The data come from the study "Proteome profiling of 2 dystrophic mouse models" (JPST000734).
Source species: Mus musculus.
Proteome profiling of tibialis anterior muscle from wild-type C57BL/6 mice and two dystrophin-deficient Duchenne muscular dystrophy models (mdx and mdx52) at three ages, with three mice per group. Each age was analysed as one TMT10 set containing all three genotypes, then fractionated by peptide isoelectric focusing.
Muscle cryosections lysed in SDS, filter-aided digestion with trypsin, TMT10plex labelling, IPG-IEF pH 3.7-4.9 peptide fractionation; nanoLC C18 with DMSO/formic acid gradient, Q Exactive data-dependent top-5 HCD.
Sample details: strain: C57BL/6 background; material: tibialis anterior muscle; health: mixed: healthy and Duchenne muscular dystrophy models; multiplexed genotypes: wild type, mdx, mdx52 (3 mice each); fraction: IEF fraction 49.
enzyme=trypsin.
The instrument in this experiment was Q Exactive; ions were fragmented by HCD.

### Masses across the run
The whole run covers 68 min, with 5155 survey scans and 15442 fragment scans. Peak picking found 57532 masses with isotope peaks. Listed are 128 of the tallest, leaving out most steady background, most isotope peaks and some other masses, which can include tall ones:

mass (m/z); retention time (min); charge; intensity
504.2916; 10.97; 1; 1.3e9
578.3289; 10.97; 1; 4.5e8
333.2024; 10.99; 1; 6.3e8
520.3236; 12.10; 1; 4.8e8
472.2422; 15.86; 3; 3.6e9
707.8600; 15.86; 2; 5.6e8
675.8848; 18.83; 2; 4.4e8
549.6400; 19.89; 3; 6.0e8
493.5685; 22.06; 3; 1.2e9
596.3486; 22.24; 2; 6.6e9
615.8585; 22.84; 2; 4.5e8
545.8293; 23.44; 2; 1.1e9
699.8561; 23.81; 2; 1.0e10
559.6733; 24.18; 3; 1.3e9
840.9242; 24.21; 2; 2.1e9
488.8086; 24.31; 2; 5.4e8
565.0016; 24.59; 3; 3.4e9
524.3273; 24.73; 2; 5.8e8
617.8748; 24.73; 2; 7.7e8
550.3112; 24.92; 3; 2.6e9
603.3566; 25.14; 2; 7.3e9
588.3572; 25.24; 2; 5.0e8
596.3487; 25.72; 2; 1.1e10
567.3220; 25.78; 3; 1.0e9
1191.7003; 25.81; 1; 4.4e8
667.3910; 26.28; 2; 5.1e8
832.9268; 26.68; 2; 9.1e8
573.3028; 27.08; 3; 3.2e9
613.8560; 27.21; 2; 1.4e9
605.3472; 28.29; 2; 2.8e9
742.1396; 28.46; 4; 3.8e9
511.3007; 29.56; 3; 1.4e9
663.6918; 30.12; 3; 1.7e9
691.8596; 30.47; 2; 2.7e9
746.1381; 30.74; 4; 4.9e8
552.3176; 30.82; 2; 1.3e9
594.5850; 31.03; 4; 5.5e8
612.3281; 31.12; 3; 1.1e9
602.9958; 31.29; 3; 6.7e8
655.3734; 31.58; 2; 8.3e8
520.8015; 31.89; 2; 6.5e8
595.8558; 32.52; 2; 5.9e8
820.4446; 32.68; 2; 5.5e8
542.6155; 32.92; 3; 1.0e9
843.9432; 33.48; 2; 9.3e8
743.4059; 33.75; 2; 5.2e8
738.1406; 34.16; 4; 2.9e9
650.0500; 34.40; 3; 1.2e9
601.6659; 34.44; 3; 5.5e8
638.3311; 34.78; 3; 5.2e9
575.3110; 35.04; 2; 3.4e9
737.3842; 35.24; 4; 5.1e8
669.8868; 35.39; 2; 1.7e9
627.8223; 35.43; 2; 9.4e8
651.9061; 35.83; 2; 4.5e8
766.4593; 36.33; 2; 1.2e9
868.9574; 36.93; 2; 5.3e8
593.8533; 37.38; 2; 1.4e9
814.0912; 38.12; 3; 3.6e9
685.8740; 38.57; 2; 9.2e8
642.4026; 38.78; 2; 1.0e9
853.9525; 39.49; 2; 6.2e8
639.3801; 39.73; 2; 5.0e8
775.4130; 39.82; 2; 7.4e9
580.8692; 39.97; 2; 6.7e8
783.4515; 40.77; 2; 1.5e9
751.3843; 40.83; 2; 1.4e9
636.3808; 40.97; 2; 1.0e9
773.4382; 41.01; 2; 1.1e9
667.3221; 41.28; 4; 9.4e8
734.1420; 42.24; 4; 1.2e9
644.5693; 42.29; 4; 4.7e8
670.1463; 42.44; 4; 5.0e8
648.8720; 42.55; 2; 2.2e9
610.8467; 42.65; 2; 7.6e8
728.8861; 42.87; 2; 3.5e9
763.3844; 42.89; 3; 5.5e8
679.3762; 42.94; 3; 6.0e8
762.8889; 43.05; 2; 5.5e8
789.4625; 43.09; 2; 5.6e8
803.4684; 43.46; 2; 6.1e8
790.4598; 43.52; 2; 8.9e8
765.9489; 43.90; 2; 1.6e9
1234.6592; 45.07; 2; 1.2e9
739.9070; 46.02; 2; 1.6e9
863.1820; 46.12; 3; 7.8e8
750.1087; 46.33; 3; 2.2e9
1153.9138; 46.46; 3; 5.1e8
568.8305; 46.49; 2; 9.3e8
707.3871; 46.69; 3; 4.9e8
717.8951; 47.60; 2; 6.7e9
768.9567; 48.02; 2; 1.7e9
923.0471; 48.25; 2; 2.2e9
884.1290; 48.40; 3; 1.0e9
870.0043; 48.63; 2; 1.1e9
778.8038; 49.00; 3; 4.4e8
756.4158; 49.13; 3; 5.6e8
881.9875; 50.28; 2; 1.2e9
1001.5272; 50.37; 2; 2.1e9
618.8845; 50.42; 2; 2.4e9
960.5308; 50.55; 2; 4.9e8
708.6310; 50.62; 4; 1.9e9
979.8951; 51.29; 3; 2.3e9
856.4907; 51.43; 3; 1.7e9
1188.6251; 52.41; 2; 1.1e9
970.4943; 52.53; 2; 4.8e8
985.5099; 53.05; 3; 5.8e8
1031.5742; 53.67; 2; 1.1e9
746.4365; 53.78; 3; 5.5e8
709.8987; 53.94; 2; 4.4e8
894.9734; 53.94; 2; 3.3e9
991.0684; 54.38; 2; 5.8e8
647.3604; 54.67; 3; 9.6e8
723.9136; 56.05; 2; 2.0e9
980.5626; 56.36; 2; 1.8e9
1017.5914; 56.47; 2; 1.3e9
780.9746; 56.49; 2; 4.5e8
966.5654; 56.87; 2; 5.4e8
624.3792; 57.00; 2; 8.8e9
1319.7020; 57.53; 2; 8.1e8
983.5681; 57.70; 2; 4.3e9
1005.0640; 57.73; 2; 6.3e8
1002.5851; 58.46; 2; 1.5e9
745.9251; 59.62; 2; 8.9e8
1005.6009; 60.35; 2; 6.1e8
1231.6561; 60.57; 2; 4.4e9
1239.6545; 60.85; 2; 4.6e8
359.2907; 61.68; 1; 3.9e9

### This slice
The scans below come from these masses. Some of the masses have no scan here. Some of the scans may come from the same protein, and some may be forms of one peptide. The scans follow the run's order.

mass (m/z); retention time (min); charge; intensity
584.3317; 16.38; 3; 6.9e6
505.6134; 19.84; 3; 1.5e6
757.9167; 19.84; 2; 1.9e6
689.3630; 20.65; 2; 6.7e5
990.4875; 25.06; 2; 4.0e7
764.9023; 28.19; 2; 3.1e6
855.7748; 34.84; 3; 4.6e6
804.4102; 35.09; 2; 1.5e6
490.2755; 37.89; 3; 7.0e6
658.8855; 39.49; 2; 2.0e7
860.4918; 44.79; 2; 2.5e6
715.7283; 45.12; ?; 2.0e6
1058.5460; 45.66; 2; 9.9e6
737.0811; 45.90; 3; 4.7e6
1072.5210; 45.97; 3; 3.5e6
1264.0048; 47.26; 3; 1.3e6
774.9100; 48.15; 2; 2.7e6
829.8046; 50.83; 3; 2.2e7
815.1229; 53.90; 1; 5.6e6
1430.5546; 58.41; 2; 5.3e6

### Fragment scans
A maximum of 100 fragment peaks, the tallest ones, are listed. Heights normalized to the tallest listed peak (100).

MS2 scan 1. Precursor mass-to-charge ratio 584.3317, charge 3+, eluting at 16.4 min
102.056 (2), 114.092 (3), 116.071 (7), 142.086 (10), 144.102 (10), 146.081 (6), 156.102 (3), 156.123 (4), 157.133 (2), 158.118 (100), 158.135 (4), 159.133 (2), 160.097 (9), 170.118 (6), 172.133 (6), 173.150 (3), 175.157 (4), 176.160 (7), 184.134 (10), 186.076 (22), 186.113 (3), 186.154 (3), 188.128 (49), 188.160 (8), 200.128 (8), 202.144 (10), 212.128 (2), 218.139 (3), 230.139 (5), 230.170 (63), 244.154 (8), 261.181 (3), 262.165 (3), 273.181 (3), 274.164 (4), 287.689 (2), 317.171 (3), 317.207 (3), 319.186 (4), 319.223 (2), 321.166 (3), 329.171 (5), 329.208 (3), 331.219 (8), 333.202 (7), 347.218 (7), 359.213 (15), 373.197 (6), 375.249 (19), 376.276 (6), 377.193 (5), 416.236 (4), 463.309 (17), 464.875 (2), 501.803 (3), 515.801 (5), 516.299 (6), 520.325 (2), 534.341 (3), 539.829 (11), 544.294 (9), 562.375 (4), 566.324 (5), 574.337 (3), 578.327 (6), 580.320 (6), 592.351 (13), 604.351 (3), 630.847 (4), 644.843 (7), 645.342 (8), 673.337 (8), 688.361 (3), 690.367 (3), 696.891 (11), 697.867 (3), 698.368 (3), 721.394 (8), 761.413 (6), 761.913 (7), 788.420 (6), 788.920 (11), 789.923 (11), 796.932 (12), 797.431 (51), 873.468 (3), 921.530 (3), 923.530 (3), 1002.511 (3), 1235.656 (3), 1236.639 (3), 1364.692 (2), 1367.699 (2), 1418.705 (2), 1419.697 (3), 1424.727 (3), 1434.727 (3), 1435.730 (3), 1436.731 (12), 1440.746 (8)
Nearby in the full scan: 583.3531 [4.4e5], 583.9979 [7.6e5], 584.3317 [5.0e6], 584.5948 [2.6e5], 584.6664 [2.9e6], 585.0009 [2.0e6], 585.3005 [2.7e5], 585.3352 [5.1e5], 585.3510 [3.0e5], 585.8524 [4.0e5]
Interpreted peaks:
mz,ion
376.28,y1+ +K[TMT6plex]
463.31,y2+ +S
592.35,y3+ +E
721.39,y4+ +E
539.83,y5++ +K[TMT6plex]
604.35,y6++ +E
696.89,y8++ +GQ
359.21,b1+ +[TMT6plex]-E
416.24,b2+ +G
544.29,b3+ +Q
673.34,b4+ +E
515.80,b5++ +K[TMT6plex]
580.32,b6++ +E
644.84,b7++ +E
688.36,b8++ +S
574.34,y3-H2O+
331.22,a1+
516.30,a3+
645.34,a4+
578.33,p-H2O+++
102.06,imm E
230.17,cleaved tag
Match: [TMT6plex]-EGQEK[TMT6plex]EESK[TMT6plex] - 99%
Protein: 26S proteasome non-ATPase regulatory subunit 7 (Psmd7, P26516)

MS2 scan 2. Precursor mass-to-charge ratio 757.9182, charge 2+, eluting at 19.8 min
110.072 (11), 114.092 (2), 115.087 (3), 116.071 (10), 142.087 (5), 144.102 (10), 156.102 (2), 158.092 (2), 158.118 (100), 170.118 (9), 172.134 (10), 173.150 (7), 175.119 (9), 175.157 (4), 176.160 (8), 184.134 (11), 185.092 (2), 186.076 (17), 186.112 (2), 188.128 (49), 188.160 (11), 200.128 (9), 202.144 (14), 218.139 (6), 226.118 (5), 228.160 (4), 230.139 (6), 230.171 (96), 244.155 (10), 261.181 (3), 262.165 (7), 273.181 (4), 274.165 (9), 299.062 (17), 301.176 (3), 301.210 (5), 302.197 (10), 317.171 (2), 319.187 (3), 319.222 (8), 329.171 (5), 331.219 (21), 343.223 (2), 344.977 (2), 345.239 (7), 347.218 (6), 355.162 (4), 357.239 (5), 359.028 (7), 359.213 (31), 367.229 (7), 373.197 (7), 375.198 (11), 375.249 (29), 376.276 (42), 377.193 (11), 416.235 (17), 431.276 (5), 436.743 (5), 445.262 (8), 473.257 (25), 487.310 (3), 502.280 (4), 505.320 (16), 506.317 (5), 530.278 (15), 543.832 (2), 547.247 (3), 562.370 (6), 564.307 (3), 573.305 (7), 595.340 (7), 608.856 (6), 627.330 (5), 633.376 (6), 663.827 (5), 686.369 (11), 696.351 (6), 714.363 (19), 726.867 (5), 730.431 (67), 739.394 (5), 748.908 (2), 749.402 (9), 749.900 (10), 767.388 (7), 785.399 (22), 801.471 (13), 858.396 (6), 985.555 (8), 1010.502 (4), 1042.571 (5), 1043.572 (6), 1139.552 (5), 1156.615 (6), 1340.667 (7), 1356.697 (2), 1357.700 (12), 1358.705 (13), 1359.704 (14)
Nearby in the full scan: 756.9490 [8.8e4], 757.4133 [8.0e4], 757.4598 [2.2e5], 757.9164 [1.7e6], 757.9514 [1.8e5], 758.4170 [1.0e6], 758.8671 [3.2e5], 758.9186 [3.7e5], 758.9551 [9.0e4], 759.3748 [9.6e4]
Interpreted peaks:
mz,ion
376.28,y1+ +K[TMT6plex]
505.32,y2+ +E
633.38,y3+ +Q
730.43,y4+ +P
801.47,y5+ +A
985.56,y7+ +PS
1042.57,y8+ +G
1156.62,y9+ +N
359.21,b1+ +[TMT6plex]-E
473.26,b2+ +N
530.28,b3+ +G
627.33,b4+ +P
714.36,b5+ +S
785.40,b6+ +A
1010.50,b8+ +PQ
1139.55,b9+ +E
487.31,y2-H2O+
696.35,b5-H2O+
767.39,b6-H2O+
331.22,a1+
445.26,a2+
502.28,a3+
686.37,a5+
748.91,p-H2O++
749.40,p-NH3++
355.16,int. PQE
230.17,cleaved tag
749.90,p-NH3++ isotope
1043.57,y8+ isotope
Match: [TMT6plex]-ENGPSAPQEK[TMT6plex] - 99%
Protein: Filamin-A-interacting protein 1 (Filip1, Q9CS72)

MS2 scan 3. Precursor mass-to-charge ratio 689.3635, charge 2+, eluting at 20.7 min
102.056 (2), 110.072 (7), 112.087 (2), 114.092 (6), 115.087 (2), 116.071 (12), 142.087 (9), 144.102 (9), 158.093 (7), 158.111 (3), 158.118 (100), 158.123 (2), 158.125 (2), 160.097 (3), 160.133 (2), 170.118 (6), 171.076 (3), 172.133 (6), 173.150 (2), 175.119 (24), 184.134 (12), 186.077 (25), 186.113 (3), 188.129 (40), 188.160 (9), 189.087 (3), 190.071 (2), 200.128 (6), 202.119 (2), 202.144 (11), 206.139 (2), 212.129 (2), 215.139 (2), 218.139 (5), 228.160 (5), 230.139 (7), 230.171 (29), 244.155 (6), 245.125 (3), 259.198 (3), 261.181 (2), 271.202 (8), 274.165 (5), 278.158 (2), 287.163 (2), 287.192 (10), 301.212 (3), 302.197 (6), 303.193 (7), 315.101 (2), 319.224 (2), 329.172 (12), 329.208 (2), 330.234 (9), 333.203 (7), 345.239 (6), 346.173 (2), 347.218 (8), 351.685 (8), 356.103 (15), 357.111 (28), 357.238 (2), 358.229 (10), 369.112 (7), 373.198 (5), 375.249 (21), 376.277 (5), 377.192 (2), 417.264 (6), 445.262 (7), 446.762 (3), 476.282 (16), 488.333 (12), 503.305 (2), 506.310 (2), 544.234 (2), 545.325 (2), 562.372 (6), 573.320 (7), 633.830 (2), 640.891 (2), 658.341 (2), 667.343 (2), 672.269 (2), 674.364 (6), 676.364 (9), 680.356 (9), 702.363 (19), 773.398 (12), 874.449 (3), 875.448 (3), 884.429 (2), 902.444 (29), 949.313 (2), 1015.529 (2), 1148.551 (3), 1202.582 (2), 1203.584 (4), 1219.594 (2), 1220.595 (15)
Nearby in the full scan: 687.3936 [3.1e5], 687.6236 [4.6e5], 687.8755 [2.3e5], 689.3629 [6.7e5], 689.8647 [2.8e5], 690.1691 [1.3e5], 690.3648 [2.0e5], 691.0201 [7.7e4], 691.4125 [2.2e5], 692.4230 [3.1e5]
Interpreted peaks:
mz,ion
175.12,y1+ +R
476.28,y4+ +LTS
676.36,y6+ +AE
287.19,b1+ +[TMT6plex]-G
358.23,b2+ +A
445.26,b3+ +S
573.32,b4+ +Q
702.36,b5+ +E
773.40,b6+ +A
902.44,b7+ +E
1015.53,b8+ +L
158.09,y1-NH3+
245.13,y2-NH3+
346.17,y3-NH3+
884.43,b7-H2O+
259.20,a1+
330.23,a2+
417.26,a3+
545.33,a4+
674.36,a5+
874.45,a7+
680.36,p-H2O++
102.06,imm E
112.09,imm R-NH3
230.17,cleaved tag
Match: [TMT6plex]-GASQEAELTSR - 99%
Protein: Multiple PDZ domain protein (Mpdz, Q8VBX6)

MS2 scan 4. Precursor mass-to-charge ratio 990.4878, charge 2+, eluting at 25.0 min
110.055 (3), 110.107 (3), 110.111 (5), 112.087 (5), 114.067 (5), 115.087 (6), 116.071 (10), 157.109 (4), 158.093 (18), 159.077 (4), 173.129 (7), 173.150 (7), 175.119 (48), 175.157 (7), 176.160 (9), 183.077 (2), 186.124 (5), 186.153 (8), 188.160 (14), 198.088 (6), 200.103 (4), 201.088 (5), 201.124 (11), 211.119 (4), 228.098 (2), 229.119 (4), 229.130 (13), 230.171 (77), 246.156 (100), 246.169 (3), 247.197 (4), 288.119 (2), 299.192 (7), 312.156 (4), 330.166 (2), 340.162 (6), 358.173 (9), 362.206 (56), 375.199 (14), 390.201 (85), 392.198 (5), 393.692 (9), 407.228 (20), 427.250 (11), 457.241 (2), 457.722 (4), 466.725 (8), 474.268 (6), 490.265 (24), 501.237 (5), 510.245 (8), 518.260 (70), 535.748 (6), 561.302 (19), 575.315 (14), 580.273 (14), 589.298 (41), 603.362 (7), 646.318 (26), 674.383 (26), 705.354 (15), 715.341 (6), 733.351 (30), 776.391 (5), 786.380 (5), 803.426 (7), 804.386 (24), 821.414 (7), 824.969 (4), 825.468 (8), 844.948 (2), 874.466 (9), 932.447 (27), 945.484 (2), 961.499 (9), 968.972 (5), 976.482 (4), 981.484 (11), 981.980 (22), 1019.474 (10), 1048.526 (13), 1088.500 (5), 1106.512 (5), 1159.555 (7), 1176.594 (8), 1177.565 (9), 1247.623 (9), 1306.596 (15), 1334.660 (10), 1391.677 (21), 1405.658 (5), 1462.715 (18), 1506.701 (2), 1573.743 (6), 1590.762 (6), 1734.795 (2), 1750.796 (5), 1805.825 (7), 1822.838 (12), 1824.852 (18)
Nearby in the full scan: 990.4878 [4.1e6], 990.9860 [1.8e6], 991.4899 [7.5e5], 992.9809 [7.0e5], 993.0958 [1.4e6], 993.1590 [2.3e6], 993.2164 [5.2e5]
Interpreted peaks:
mz,ion
175.12,y1+ +R
246.16,y2+ +A
375.20,y3+ +E
474.27,y4+ +V
575.32,y5+ +T
674.38,y6+ +V
803.43,y7+ +E
874.47,y8+ +A
961.50,y9+ +S
1048.53,y10+ +S
1176.59,y11+ +Q
1247.62,y12+ +A
1334.66,y13+ +S
1391.68,y14+ +G
1462.72,y15+ +A
1590.76,y16+ +Q
390.20,b1+ +[TMT6plex]-C[Carbamidomethyl]
518.26,b2+ +Q
589.30,b3+ +A
646.32,b4+ +G
733.35,b5+ +S
804.39,b6+ +A
932.45,b7+ +Q
1019.47,b8+ +S
1106.51,b9+ +S
1306.60,b11+ +AE
1405.66,b12+ +V
1506.70,b13+ +T
157.11,y1-H2O+
158.09,y1-NH3+
229.13,y2-NH3+
358.17,y3-NH3+
457.24,y4-NH3+
1573.74,y16-NH3+
501.24,b2-NH3+
715.34,b5-H2O+
786.38,b6-H2O+
1088.50,b9-H2O+
362.21,a1+
490.27,a2+
561.30,a3+
705.35,a5+
776.39,a6+
981.48,p-H2O++
981.98,p-NH3++
159.08,int. SA
173.13,int. VT-CO
183.08,int. AE-H2O
200.10,int. QA
201.09,int. AE
201.12,int. VT
229.12,int. EV
288.12,int. SAE
312.16,int. EVT-H2O
330.17,int. EVT
112.09,imm R-NH3
230.17,cleaved tag
Match: [TMT6plex]-C[Carbamidomethyl]QAGSAQSSAEVTVEAR - 99%
Protein: Obscurin (Obscn, A2AAJ9)

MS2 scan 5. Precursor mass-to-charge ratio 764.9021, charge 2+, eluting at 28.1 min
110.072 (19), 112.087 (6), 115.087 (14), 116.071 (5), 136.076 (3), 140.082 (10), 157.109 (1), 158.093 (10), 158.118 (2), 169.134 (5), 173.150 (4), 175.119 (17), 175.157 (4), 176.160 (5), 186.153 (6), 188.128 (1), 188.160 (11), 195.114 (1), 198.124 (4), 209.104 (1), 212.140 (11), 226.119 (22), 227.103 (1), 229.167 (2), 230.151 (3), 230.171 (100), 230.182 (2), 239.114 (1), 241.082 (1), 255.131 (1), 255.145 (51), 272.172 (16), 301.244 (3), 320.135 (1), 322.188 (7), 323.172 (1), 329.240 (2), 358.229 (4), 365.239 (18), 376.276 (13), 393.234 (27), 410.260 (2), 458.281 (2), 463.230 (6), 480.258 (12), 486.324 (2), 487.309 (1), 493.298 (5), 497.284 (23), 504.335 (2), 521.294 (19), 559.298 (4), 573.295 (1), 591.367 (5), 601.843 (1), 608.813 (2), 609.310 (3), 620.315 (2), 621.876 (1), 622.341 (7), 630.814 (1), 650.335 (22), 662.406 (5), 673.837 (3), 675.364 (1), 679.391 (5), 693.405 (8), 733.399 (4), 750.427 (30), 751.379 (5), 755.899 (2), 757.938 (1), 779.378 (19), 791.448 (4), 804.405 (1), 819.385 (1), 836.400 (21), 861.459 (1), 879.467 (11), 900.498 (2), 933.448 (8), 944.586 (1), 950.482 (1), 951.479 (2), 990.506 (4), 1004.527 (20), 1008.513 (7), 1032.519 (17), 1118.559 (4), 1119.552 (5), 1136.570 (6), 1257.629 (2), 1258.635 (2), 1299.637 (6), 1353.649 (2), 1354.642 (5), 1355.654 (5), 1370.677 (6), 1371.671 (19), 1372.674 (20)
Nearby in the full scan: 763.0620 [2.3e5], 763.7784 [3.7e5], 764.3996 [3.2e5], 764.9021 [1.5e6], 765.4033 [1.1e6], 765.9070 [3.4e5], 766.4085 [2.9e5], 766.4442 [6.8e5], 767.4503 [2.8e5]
Interpreted peaks:
mz,ion
175.12,y1+ +R
272.17,y2+ +P
497.28,y4+ +PQ
693.41,y6+ +PV
750.43,y7+ +G
879.47,y8+ +E
1008.51,y9+ +E
1136.57,y10+ +Q
393.23,b1+ +[TMT6plex]-Y
521.29,b2+ +Q
650.34,b3+ +E
779.38,b4+ +E
836.40,b5+ +G
933.45,b6+ +P
1032.52,b7+ +V
1257.63,b9+ +PQ
157.11,y1-H2O+
158.09,y1-NH3+
255.15,y2-NH3+
480.26,y4-NH3+
733.40,y7-NH3+
861.46,y8-H2O+
990.51,y9-H2O+
1118.56,y10-H2O+
1119.55,y10-NH3+
365.24,a1+
493.30,a2+
622.34,a3+
751.38,a4+
1004.53,a7+
755.90,p-H2O++
198.12,int. PQ-CO
226.12,int. PQ
323.17,int. PQP
112.09,imm R-NH3
136.08,imm Y
230.17,cleaved tag
1258.64,b9+ isotope
Match: [TMT6plex]-YQEEGPVPQPR - 99%
Protein: Tight junction protein 2 (Tjp2, Q9Z0U1)

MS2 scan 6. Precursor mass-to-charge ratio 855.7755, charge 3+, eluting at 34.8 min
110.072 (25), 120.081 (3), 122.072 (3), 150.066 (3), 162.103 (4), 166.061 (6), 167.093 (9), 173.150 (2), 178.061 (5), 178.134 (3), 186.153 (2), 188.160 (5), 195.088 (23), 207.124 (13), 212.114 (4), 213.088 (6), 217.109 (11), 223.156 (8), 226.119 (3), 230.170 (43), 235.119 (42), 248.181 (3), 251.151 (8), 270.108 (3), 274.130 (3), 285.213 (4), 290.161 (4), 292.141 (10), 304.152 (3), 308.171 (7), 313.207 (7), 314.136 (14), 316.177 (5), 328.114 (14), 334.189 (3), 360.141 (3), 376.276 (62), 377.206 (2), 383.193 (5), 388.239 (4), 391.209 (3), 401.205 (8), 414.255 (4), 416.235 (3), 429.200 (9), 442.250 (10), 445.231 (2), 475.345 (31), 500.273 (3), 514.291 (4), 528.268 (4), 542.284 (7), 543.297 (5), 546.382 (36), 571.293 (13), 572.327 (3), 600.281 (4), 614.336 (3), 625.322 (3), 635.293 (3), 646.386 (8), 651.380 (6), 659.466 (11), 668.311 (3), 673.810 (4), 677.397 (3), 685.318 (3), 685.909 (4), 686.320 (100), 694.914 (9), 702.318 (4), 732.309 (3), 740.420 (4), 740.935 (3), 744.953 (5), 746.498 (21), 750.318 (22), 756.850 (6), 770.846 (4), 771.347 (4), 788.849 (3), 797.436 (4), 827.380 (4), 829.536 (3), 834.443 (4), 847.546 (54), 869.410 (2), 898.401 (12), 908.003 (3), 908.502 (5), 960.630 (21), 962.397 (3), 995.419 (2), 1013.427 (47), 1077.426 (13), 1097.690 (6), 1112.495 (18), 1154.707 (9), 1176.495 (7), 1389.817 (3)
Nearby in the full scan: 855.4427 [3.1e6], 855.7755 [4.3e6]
Interpreted peaks:
mz,ion
376.28,y1+ +K[TMT6plex]
475.35,y2+ +V
546.38,y3+ +A
659.47,y4+ +L
746.50,y5+ +S
847.55,y6+ +T
960.63,y7+ +I
1097.69,y8+ +H
1154.71,y9+ +G
646.39,y10++ +H
694.91,y11++ +P
908.00,y15++
377.21,b1+ +[TMT6plex]-M[Oxidation]
635.29,b3+ +EE
750.32,b4+ +D
962.40,b6+ +PD
1077.43,b7+ +D
1176.50,b8+ +V
829.54,y6-H2O+
685.91,y11-H2O++
442.25,b2-CH4SO+
571.29,b3-CH4SO+
686.32,b4-CH4SO+
732.31,b4-H2O+
898.40,b6-CH4SO+
1013.43,b7-CH4SO+
1112.50,b8-CH4SO+
292.14,int. PHG
308.17,int. GHI
328.11,int. DPD
334.19,int. VPH
391.21,int. VPHG
429.20,int. PHGH
445.23,int. HGHI
542.28,int. PHGHI
110.07,imm H
230.17,cleaved tag
908.50,y15++ isotope
Match: [TMT6plex]-M[Oxidation]EEDPDDVPHGHITSLAVK[TMT6plex] via the M+1 peak - 99%
Protein: N-alpha-acetyltransferase 10 (Naa10, Q9QY36) (or a close relative)

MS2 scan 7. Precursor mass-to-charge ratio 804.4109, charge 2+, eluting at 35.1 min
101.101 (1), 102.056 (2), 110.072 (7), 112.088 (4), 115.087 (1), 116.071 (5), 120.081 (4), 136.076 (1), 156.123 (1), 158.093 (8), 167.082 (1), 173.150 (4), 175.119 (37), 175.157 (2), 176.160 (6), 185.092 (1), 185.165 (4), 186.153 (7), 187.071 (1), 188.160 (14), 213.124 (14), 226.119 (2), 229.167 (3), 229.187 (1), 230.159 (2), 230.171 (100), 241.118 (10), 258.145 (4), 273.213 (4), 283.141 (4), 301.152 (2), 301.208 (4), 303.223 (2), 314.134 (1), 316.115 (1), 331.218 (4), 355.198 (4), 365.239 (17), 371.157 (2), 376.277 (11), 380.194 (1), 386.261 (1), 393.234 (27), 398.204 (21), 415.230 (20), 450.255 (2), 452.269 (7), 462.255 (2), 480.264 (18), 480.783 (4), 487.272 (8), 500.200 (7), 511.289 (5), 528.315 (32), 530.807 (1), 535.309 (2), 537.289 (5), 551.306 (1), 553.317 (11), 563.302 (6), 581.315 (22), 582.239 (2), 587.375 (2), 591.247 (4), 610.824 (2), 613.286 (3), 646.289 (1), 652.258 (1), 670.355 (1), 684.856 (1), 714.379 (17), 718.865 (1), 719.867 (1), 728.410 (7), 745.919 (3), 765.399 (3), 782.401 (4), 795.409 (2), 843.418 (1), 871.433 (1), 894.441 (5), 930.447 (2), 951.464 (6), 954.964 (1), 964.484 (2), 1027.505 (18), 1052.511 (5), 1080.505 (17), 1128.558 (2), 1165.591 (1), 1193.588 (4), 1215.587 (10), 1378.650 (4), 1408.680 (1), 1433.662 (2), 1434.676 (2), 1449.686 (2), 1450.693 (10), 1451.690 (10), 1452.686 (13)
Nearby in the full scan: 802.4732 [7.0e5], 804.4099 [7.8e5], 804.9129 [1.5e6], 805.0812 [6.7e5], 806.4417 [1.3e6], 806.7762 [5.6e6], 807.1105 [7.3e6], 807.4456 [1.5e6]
Interpreted peaks:
mz,ion
175.12,y1+ +R
415.23,y3+ +PE[Methyl]
528.32,y4+ +I
714.38,y6+ +GE
843.42,y7+ +E
930.45,y8+ +S
1027.51,y9+ +P
1128.56,y10+ +T
1215.59,y11+ +S
393.23,b1+ +[TMT6plex]-Y
480.26,b2+ +S
581.32,b3+ +T
765.40,b5+ +PS
894.44,b6+ +E
951.46,b7+ +G
1080.51,b8+ +E
1193.59,b9+ +I
158.09,y1-NH3+
301.15,y2-NH3+
398.20,y3-NH3+
511.29,y4-NH3+
462.26,b2-H2O+
563.30,b3-H2O+
365.24,a1+
452.27,a2+
553.32,a3+
1052.51,a8+
1165.59,a9+
795.41,p-H2O++
167.08,int. PS-H2O
185.09,int. PS
187.07,int. EG
213.12,int. PE[Methyl]-CO
241.12,int. PE[Methyl]
314.13,int. PSE
316.12,int. EGE
371.16,int. PSEG
500.20,int. PSEGE
613.29,int. PSEGEI
102.06,imm E
112.09,imm R-NH3
136.08,imm Y
230.17,cleaved tag
Match: [TMT6plex]-YSTPSEGEIPE[Methyl]R - 90%
Protein: Isoform 3 of Titin (Ttn, A2ASS6-3)

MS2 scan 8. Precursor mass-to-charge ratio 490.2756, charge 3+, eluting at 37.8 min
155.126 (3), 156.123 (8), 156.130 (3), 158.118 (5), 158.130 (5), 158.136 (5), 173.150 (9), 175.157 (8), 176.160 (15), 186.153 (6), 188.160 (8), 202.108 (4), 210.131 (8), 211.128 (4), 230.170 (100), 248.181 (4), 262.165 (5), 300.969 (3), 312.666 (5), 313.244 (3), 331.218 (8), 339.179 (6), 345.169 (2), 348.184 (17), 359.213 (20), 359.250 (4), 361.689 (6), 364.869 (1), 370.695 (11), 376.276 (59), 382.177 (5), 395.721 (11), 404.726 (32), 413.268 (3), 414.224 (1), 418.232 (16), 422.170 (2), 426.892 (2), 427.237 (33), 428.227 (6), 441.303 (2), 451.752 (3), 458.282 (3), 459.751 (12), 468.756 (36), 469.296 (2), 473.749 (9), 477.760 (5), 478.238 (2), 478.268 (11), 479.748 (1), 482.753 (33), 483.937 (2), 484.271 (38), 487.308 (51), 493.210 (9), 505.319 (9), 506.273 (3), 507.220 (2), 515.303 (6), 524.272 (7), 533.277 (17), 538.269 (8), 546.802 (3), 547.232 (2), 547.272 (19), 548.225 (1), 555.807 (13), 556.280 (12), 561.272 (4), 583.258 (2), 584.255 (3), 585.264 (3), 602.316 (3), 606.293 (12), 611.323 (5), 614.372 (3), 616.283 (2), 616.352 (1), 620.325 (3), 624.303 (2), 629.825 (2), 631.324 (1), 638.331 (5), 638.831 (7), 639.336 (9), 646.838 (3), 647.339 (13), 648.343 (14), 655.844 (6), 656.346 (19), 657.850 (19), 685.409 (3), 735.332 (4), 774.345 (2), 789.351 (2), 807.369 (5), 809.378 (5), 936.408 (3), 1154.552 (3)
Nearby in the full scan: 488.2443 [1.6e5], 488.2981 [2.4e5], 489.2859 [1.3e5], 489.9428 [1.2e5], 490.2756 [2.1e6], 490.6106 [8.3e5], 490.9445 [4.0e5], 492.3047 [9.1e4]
Interpreted peaks:
mz,ion
376.28,y1+ +K[TMT6plex]
428.23,y5++
477.76,y6++ +V
506.27,y7++ +G
555.81,y8++ +V
359.21,b1+ +[TMT6plex]-E
458.28,b2+ +V
515.30,b3+ +G
614.37,b4+ +V
685.41,b5+ +A
359.25,y1-NH3+
468.76,y6-H2O++
546.80,y8-H2O++
331.22,a1+
487.31,a3+
484.27,p-H2O+++
230.17,cleaved tag
Match: [TMT6plex]-EVGVALQEK[TMT6plex] with a calcium ion in place of two protons (+37.947 Da) (unlocalised) - 50%; [TMT6plex]-EVGVAQLEK[TMT6plex] and a calcium ion in place of two protons (+37.947 Da), position not fixed by the fragments - 15%
The order of two neighbouring residues is in doubt.
Protein: Aldo-keto reductase family 1 member B1 (Akr1b1, P45376), if the peptide is right

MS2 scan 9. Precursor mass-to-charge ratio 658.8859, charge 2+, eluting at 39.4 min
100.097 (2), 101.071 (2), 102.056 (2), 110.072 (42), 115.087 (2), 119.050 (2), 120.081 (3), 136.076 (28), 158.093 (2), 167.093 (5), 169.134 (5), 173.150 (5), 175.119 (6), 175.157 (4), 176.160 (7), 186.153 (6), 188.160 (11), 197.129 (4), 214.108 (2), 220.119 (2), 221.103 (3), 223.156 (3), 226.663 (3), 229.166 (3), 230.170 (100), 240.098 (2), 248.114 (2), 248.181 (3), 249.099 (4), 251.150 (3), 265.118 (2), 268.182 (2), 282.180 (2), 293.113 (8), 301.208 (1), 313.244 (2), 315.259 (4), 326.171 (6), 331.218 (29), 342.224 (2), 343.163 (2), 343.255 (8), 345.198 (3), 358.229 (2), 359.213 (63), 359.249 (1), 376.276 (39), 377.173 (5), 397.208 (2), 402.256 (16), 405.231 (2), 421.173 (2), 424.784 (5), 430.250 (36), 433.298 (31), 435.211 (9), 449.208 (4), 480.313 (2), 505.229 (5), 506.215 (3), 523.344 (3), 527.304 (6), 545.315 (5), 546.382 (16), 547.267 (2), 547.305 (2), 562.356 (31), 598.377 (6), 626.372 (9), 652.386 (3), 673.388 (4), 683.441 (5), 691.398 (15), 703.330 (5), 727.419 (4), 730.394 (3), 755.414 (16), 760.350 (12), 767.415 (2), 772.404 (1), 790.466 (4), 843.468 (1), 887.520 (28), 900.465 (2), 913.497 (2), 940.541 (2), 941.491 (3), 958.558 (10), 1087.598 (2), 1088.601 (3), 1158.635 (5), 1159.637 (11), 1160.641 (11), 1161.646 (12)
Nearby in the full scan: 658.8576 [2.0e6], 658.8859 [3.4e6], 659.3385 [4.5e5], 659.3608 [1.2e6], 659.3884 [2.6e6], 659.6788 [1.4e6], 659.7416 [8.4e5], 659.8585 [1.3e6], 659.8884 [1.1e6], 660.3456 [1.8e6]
Interpreted peaks:
mz,ion
376.28,y1+ +K[TMT6plex]
562.36,y2+ +W
691.40,y3+ +E
790.47,y4+ +V
887.52,y5+ +P
958.56,y6+ +A
359.21,b1+ +[TMT6plex]-E
430.25,b2+ +A
527.30,b3+ +P
626.37,b4+ +V
755.41,b5+ +E
941.49,b6+ +W
359.25,y1-NH3+
673.39,y3-H2O+
940.54,y6-H2O+
331.22,a1+
402.26,a2+
598.38,a4+
727.42,a5+
913.50,a6+
326.17,int. PVE
397.21,int. APVE
102.06,imm E
230.17,cleaved tag
Match: [TMT6plex]-EAPVEWK[TMT6plex] - 99%
Protein: Obscurin (Obscn, A2AAJ9)
Looks chimeric with: [TMT6plex]-DC[Carbamidomethyl]PTGHLTVDEFK[TMT6plex] [z=3] - b2+ 505.23, y2+ 523.34, y3+ 652.39, b4+ 703.33, b5+ 760.35, y4+ 767.42

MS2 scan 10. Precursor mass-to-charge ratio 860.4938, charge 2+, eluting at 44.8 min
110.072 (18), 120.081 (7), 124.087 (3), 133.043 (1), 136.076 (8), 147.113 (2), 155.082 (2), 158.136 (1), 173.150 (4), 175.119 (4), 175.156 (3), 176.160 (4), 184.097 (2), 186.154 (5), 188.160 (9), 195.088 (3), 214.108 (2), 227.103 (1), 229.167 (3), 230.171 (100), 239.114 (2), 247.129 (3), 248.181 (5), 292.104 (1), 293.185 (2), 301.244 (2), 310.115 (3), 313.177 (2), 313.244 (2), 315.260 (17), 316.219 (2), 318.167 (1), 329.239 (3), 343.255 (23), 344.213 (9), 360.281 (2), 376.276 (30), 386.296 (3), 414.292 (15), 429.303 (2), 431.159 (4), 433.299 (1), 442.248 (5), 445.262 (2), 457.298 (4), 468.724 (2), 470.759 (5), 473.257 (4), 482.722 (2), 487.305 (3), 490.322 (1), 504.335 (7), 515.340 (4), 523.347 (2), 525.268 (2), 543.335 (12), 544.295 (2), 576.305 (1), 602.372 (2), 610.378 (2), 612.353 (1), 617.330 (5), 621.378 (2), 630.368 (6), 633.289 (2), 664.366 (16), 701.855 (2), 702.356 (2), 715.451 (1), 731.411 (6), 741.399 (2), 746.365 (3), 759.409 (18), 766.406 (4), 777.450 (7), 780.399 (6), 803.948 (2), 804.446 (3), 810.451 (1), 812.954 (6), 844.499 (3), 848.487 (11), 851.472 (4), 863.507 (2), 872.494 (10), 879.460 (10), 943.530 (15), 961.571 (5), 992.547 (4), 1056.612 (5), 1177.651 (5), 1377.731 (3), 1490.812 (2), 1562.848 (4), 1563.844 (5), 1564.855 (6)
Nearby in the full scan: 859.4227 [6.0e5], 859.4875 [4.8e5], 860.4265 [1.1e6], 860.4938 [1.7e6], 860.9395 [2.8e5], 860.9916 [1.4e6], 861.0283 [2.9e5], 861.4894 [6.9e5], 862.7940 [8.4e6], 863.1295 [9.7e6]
Interpreted peaks:
mz,ion
376.28,y1+ +K[TMT6plex]
504.34,y2+ +Q
664.37,y3+ +C[Carbamidomethyl]
777.45,y4+ +L
848.49,y5+ +A
961.57,y6+ +I
1177.65,y8+ +SE
1377.73,y10+ +AE
343.26,b1+ +[TMT6plex]-L
414.29,b2+ +A
543.34,b3+ +E
630.37,b4+ +S
759.41,b5+ +E
872.49,b6+ +I
943.53,b7+ +A
1056.61,b8+ +L
487.31,y2-NH3+
612.35,b4-H2O+
741.40,b5-H2O+
315.26,a1+
386.30,a2+
515.34,a3+
602.37,a4+
731.41,a5+
844.50,a6+
133.04,imm C(cam)
230.17,cleaved tag
Match: [TMT6plex]-LAESEIALC[Carbamidomethyl]QK[TMT6plex] - 99%
Protein: Peptide chain release factor 1-like, mitochondrial (Mtrf1l, Q8BJU9)

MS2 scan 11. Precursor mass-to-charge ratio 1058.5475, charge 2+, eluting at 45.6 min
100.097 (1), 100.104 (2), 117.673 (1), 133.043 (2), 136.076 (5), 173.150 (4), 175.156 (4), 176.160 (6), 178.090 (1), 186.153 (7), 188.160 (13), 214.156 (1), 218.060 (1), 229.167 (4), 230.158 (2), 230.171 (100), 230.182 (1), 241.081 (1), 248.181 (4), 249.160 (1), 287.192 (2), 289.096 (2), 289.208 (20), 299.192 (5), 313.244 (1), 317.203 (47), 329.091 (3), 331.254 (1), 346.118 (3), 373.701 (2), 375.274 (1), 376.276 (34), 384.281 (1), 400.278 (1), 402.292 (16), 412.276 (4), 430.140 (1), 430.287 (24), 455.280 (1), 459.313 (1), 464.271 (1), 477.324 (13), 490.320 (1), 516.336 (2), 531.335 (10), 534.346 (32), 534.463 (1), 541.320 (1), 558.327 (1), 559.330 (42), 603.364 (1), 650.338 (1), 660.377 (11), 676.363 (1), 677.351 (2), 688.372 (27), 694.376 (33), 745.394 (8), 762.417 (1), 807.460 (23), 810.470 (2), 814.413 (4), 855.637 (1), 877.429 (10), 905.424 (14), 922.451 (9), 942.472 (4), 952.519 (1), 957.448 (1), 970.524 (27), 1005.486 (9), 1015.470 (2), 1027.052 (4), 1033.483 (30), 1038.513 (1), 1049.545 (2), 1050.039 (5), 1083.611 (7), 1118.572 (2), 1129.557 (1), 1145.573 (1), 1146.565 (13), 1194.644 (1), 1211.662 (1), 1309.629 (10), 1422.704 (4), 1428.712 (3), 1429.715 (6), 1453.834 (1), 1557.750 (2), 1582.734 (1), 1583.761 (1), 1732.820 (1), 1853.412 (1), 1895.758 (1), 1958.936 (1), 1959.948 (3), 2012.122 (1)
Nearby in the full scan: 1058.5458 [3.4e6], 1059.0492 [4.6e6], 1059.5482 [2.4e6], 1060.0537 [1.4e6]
Interpreted peaks:
mz,ion
376.28,y1+ +K[TMT6plex]
477.32,y2+ +T
534.35,y3+ +G
694.38,y4+ +C[Carbamidomethyl]
807.46,y5+ +L
970.52,y6+ +Y
1083.61,y7+ +I
1211.66,y8+ +Q
1428.71,y10+ +GC[Carbamidomethyl]
1557.75,y11+ +E
317.20,b1+ +[TMT6plex]-S
430.29,b2+ +L
559.33,b3+ +E
688.37,b4+ +E
745.39,b5+ +G
905.42,b6+ +C[Carbamidomethyl]
1033.48,b7+ +Q
1146.57,b8+ +I
1309.63,b9+ +Y
1422.70,b10+ +L
1582.73,b11+ +C[Carbamidomethyl]
459.31,y2-H2O+
516.34,y3-H2O+
676.36,y4-H2O+
677.35,y4-NH3+
952.52,y6-H2O+
1194.64,y8-NH3+
412.28,b2-H2O+
541.32,b3-H2O+
1015.47,b7-H2O+
289.21,a1+
402.29,a2+
531.34,a3+
660.38,a4+
877.43,a6+
1005.49,a7+
1118.57,a8+
1049.55,p-H2O++
1050.04,p-NH3++
218.06,int. GC[Carbamidomethyl]
289.10,int. C[Carbamidomethyl]Q
346.12,int. GC[Carbamidomethyl]Q
133.04,imm C(cam)
136.08,imm Y
230.17,cleaved tag
Match: [TMT6plex]-SLEEGC[Carbamidomethyl]QIYLC[Carbamidomethyl]GTK[TMT6plex] - 99%
Protein: Ras-related protein Rab-24 (Rab24, P35290)

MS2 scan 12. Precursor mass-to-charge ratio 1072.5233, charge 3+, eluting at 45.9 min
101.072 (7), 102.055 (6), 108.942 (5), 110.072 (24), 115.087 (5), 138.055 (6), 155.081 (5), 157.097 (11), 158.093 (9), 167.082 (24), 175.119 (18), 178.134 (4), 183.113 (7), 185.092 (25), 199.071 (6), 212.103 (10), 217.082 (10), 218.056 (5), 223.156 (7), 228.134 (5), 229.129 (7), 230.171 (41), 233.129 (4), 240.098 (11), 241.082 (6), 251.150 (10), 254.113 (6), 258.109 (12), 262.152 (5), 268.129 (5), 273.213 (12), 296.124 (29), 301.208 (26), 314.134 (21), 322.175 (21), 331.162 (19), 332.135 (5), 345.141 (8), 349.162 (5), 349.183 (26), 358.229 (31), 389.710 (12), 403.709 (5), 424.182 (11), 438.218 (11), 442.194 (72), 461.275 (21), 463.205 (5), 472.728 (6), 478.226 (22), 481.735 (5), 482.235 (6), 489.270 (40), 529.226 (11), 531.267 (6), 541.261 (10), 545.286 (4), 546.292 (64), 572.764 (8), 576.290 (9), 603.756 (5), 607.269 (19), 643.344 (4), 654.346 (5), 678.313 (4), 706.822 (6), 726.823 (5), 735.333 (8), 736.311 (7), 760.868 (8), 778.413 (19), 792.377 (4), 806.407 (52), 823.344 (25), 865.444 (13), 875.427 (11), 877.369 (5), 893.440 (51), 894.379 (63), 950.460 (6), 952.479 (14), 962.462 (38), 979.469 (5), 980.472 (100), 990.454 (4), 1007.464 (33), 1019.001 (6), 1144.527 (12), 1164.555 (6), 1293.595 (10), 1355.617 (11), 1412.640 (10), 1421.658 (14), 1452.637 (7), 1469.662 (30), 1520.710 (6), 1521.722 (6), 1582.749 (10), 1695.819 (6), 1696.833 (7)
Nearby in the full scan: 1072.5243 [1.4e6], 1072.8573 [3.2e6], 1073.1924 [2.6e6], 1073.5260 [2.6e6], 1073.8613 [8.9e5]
Interpreted peaks:
mz,ion
175.12,y1+ +R
262.15,y2+ +S
349.18,y3+ +S
478.23,y4+ +E
607.27,y5+ +E
736.31,y6+ +E
823.34,y7+ +S
894.38,y8+ +A
1007.46,y9+ +L
1144.53,y10+ +H
572.76,y10++
1355.62,y12+ +PN
678.31,y12++
1412.64,y13+ +G
706.82,y13++
1469.66,y14+ +G
735.33,y14++
1582.75,y15+ +L
1695.82,y16+ +L
301.21,b1+ +[TMT6plex]-A
358.23,b2+ +G
489.27,b3+ +M
546.29,b4+ +G
643.34,b5+ +P
806.41,b6+ +Y
893.44,b7+ +S
980.47,b8+ +S
1164.56,b10+ +PS
1293.60,b11+ +E
1421.66,b12+ +Q
158.09,y1-NH3+
1452.64,y14-NH3+
726.82,y14-NH3++
875.43,b7-H2O+
962.46,b8-H2O+
273.21,a1+
461.28,a3+
778.41,a6+
865.44,a7+
952.48,a8+
155.08,int. GP
157.10,int. SP-CO
167.08,int. SP-H2O
185.09,int. SP
199.07,int. SE-H2O
212.10,int. PN
217.08,int. SE
223.16,int. HL-CO
228.13,int. QV
240.10,int. EQ-H2O
251.15,int. HL
258.11,int. EQ
296.12,int. PSE-H2O
314.13,int. PSE
345.14,int. SEQ
349.16,int. PNH
442.19,int. PSEQ
541.26,int. PSEQV
654.35,int. PSEQVL
101.07,imm Q
102.06,imm E
110.07,imm H
230.17,cleaved tag
1696.83,y16+ isotope
Match: [TMT6plex]-AGMGPYSSPSEQVLLGGPNHLASEEESSR - 99%
Protein: Obscurin (Obscn, A2AAJ9)

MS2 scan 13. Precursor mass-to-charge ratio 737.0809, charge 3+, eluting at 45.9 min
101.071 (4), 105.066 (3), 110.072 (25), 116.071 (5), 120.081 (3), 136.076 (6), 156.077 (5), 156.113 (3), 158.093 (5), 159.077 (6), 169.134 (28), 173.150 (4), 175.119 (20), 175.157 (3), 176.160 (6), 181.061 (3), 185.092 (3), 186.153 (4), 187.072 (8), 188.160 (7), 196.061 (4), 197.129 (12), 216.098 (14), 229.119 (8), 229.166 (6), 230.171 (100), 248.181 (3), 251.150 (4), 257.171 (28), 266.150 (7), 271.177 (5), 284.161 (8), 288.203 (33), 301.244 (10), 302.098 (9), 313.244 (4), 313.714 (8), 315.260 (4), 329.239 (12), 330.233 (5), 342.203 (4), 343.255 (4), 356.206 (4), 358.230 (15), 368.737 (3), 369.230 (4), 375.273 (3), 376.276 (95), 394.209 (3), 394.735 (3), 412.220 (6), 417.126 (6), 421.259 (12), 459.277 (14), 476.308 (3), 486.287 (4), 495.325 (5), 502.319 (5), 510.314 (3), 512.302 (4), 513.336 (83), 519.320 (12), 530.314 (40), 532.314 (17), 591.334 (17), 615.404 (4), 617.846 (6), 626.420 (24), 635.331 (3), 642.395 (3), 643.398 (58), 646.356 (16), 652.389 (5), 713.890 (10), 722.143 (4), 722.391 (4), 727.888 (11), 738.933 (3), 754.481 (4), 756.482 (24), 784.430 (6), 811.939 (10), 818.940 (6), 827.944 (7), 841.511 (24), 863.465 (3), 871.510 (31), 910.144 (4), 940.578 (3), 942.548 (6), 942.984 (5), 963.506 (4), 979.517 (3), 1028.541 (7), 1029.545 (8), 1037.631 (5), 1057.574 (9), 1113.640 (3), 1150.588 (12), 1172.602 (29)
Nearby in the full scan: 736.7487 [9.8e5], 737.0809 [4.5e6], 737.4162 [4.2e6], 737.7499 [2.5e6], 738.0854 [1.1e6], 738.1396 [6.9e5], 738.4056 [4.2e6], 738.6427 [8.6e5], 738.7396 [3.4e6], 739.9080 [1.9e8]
Interpreted peaks:
mz,ion
376.28,y1+ +K[TMT6plex]
513.34,y2+ +H
257.17,y2++
626.42,y3+ +L
313.71,y3++
754.48,y4+ +Q
841.51,y5+ +S
421.26,y5++
940.58,y6+ +V
1037.63,y7+ +P
519.32,y7++
358.23,b1+ +[TMT6plex]-Q
459.28,b2+ +T
530.31,b3+ +A
643.40,b4+ +L
756.48,b5+ +L
871.51,b6+ +D
942.55,b7+ +A
1057.57,b8+ +D
1172.60,b9+ +D
495.33,y2-H2O+
369.23,y4-NH3++
510.31,y7-H2O++
512.30,b3-H2O+
330.23,a1+
502.32,a3+
615.40,a4+
159.08,int. DA-CO
169.13,int. PV-CO
187.07,int. DA
197.13,int. PV
216.10,int. SQ
229.12,int. LD
251.15,int. LH
266.15,int. PVS-H2O
284.16,int. PVS
302.10,int. DAD
342.20,int. LLD
412.22,int. PVSQ
417.13,int. DADD
101.07,imm Q
110.07,imm H
230.17,cleaved tag
Match: [TMT6plex]-QTALLDADDPVSQLHK[TMT6plex] - 99%
Protein: Recombining binding protein suppressor of hairless (Rbpj, P31266)

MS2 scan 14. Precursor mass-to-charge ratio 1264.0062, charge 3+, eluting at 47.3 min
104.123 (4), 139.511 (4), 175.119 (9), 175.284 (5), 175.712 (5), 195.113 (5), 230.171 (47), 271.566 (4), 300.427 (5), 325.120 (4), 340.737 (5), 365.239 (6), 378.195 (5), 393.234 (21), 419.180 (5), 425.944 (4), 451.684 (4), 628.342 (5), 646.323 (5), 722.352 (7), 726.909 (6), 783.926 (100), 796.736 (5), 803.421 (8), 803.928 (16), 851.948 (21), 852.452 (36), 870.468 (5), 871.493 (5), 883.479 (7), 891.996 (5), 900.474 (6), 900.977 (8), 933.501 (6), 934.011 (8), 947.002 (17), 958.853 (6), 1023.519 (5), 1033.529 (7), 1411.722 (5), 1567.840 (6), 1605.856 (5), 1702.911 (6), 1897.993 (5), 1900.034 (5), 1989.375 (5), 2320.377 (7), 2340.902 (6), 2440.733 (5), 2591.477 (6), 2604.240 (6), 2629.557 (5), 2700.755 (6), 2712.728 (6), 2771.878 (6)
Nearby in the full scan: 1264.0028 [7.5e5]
Interpreted peaks:
mz,ion
175.12,y1+ +R
628.34,y5+
870.47,y7+ +LE
1033.53,y8+ +Y
1411.72,y11+ +LQH
1605.86,y13+ +PP
803.42,y13++
851.95,y14++ +P
900.47,y15++ +P
393.23,b1+ +[TMT6plex]-Y
722.35,b4+ +AEE
1023.52,b7+ +TLS
783.93,b10++ +AK[TMT6plex]D
947.00,b13++ +PTQ
852.45,y7-H2O+
365.24,a1+
195.11,int. PP
230.17,cleaved tag
803.93,y13++ isotope
900.98,y15++ isotope
Match: [TMT6plex]-YAEETLSAK[TMT6plex]DPTQPPPPPLQHYLEQPVER via the M+1 peak - 90%
Protein: Obscurin (Obscn, A2AAJ9)

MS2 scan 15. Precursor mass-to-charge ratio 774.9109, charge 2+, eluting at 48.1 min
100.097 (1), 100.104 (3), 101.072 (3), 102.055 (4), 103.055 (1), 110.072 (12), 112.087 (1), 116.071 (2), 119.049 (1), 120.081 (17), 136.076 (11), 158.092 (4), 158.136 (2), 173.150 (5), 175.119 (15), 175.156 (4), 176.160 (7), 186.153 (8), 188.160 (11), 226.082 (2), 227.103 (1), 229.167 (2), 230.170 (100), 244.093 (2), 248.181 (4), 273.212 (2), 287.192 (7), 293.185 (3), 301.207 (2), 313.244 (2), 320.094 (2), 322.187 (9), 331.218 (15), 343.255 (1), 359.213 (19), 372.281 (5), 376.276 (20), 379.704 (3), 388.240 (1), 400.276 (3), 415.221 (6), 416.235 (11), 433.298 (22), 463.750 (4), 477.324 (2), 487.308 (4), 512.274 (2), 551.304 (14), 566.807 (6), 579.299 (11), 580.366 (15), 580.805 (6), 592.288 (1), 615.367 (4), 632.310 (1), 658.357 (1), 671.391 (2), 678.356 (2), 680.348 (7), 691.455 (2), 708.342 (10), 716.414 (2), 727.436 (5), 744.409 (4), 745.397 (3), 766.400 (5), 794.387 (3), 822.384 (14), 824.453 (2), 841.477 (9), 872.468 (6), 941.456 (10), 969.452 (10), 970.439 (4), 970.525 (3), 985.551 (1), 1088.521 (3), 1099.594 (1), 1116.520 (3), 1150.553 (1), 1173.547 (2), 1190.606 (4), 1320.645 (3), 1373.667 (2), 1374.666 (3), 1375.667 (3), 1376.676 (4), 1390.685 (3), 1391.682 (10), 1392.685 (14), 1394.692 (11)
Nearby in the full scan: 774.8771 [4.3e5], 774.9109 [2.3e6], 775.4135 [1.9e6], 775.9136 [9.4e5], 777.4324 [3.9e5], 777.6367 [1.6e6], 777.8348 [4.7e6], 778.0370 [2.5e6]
Interpreted peaks:
mz,ion
376.28,y1+ +K[TMT6plex]
433.30,y2+ +G
580.37,y3+ +F
727.44,y4+ +F
841.48,y5+ +N
970.53,y6+ +E
1190.61,y8+ +GY
359.21,b1+ +[TMT6plex]-E
416.24,b2+ +G
579.30,b3+ +Y
708.34,b4+ +E
822.38,b5+ +N
969.45,b6+ +F
1116.52,b7+ +F
1173.55,b8+ +G
824.45,y5-NH3+
331.22,a1+
388.24,a2+
551.30,a3+
680.35,a4+
794.39,a5+
941.46,a6+
1088.52,a7+
766.40,p-NH3++
102.06,imm E
120.08,imm F
136.08,imm Y
230.17,cleaved tag
Match: [TMT6plex]-EGYENFFGK[TMT6plex] - 99%
Protein: Cytosolic 5'-nucleotidase 3A (Nt5c3a, Q9D020)

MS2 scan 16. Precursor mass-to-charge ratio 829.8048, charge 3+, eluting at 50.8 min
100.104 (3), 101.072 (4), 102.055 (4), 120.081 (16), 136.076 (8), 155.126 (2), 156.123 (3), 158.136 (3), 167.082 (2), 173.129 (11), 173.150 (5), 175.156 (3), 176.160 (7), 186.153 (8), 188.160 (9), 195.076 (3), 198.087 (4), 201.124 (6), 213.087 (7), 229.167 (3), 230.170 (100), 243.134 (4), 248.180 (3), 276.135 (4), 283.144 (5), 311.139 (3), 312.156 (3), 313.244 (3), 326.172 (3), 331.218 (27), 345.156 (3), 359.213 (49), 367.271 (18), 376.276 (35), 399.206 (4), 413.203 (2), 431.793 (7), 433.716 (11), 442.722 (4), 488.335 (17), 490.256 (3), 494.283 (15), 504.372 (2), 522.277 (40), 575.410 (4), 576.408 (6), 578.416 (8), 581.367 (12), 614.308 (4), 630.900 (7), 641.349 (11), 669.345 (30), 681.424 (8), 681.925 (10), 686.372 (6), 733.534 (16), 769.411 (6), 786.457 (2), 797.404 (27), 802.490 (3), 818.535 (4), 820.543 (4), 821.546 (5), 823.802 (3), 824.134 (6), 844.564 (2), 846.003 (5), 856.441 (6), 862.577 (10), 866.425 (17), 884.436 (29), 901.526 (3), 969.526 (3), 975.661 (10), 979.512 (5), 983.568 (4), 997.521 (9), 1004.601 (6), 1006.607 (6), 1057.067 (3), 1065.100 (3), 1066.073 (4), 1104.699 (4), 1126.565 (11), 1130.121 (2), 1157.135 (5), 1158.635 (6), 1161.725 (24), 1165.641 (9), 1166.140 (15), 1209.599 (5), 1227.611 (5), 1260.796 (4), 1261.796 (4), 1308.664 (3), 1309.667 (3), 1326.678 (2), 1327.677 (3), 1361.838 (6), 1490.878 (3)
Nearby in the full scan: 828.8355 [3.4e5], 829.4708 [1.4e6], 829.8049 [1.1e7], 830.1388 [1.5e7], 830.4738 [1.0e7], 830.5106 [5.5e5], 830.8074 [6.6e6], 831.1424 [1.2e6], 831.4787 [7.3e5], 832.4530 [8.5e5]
Interpreted peaks:
mz,ion
376.28,y1+ +K[TMT6plex]
733.53,y2+ +K[TMT6plex]
367.27,y2++
862.58,y3+ +E
431.79,y3++
975.66,y4+ +L
488.34,y4++
1104.70,y5+ +E
1161.73,y6+ +G
581.37,y6++
1260.80,y7+ +V
630.90,y7++
1361.84,y8+ +T
681.42,y8++
1490.88,y9+ +E
802.49,y10++ +L
846.00,y11++ +S
983.57,y13++ +FQ
1065.10,y14++ +Y
359.21,b1+ +[TMT6plex]-E
522.28,b2+ +Y
669.35,b3+ +F
797.40,b4+ +Q
884.44,b5+ +S
997.52,b6+ +L
1126.57,b7+ +E
1227.61,b8+ +T
1326.68,b9+ +V
844.56,y3-H2O+
901.53,y12-NH3++
866.43,b5-H2O+
979.51,b6-H2O+
1209.60,b8-H2O+
1308.66,b9-H2O+
331.22,a1+
494.28,a2+
641.35,a3+
769.41,a4+
856.44,a5+
969.53,a6+
823.80,p-H2O+++
824.13,p-NH3+++
173.13,int. SL-CO
201.12,int. SL
243.13,int. LE
276.14,int. FQ
283.14,int. YF-CO
311.14,int. YF
101.07,imm Q
102.06,imm E
120.08,imm F
136.08,imm Y
230.17,cleaved tag
681.93,y8++ isotope
1261.80,y7+ isotope
1309.67,b9-H2O+ isotope
1327.68,b9+ isotope
Match: [TMT6plex]-EYFQSLETVGELEK[TMT6plex]K[TMT6plex] - 99%
Protein: Isoform 3 of Titin (Ttn, A2ASS6-3)

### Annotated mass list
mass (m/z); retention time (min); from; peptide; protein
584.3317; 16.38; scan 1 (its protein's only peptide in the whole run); [TMT6plex]-EGQEK[TMT6plex]EESK[TMT6plex]; Psmd7 (rests on one peptide)
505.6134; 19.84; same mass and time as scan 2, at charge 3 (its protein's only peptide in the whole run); [TMT6plex]-ENGPSAPQEK[TMT6plex]; Filip1 (rests on one peptide)
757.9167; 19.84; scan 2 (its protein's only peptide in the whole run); [TMT6plex]-ENGPSAPQEK[TMT6plex]; Filip1 (rests on one peptide)
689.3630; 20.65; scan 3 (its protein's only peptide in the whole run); [TMT6plex]-GASQEAELTSR; Mpdz (rests on one peptide)
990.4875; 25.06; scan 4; [TMT6plex]-C[Carbamidomethyl]QAGSAQSSAEVTVEAR; Obscn
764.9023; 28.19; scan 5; [TMT6plex]-YQEEGPVPQPR; Tjp2
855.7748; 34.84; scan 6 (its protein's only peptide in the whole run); [TMT6plex]-M[Oxidation]EEDPDDVPHGHITSLAVK[TMT6plex] via the M+1 peak; Naa10 (or a close relative) (rests on one peptide)
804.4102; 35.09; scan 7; [TMT6plex]-YSTPSEGEIPE[Methyl]R; Ttn
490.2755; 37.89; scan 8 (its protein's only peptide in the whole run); [TMT6plex]-EVGVALQEK[TMT6plex] and a calcium ion in place of two protons (+37.947 Da), position not fixed by the fragments (uncertain); Akr1b1, if the peptide is right (rests on one peptide)
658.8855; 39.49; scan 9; [TMT6plex]-EAPVEWK[TMT6plex]; Obscn
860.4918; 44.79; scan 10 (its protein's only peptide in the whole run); [TMT6plex]-LAESEIALC[Carbamidomethyl]QK[TMT6plex]; Mtrf1l (rests on one peptide)
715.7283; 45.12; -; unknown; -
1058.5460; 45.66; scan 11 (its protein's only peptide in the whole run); [TMT6plex]-SLEEGC[Carbamidomethyl]QIYLC[Carbamidomethyl]GTK[TMT6plex]; Rab24 (rests on one peptide)
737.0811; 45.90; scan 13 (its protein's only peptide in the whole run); [TMT6plex]-QTALLDADDPVSQLHK[TMT6plex]; Rbpj (rests on one peptide)
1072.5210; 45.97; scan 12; [TMT6plex]-AGMGPYSSPSEQVLLGGPNHLASEEESSR; Obscn
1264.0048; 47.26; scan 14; [TMT6plex]-YAEETLSAK[TMT6plex]DPTQPPPPPLQHYLEQPVER via the M+1 peak; Obscn
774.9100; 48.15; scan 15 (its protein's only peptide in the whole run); [TMT6plex]-EGYENFFGK[TMT6plex]; Nt5c3a (rests on one peptide)
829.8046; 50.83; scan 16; [TMT6plex]-EYFQSLETVGELEK[TMT6plex]K[TMT6plex]; Ttn
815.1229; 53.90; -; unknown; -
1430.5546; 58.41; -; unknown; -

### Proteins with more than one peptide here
- Scans 4, 9, 12 and 14: 4 peptides of Obscurin (Obscn, A2AAJ9). These scans cover residues 2972-2988, 3732-3738, 6756-6784 and 8549-8577 of its 8886 residues.
- Scans 7 and 16: 2 peptides of Isoform 3 of Titin (Ttn, A2ASS6-3). These scans cover residues 4263-4277 and 4921-4932 of its 5508 residues.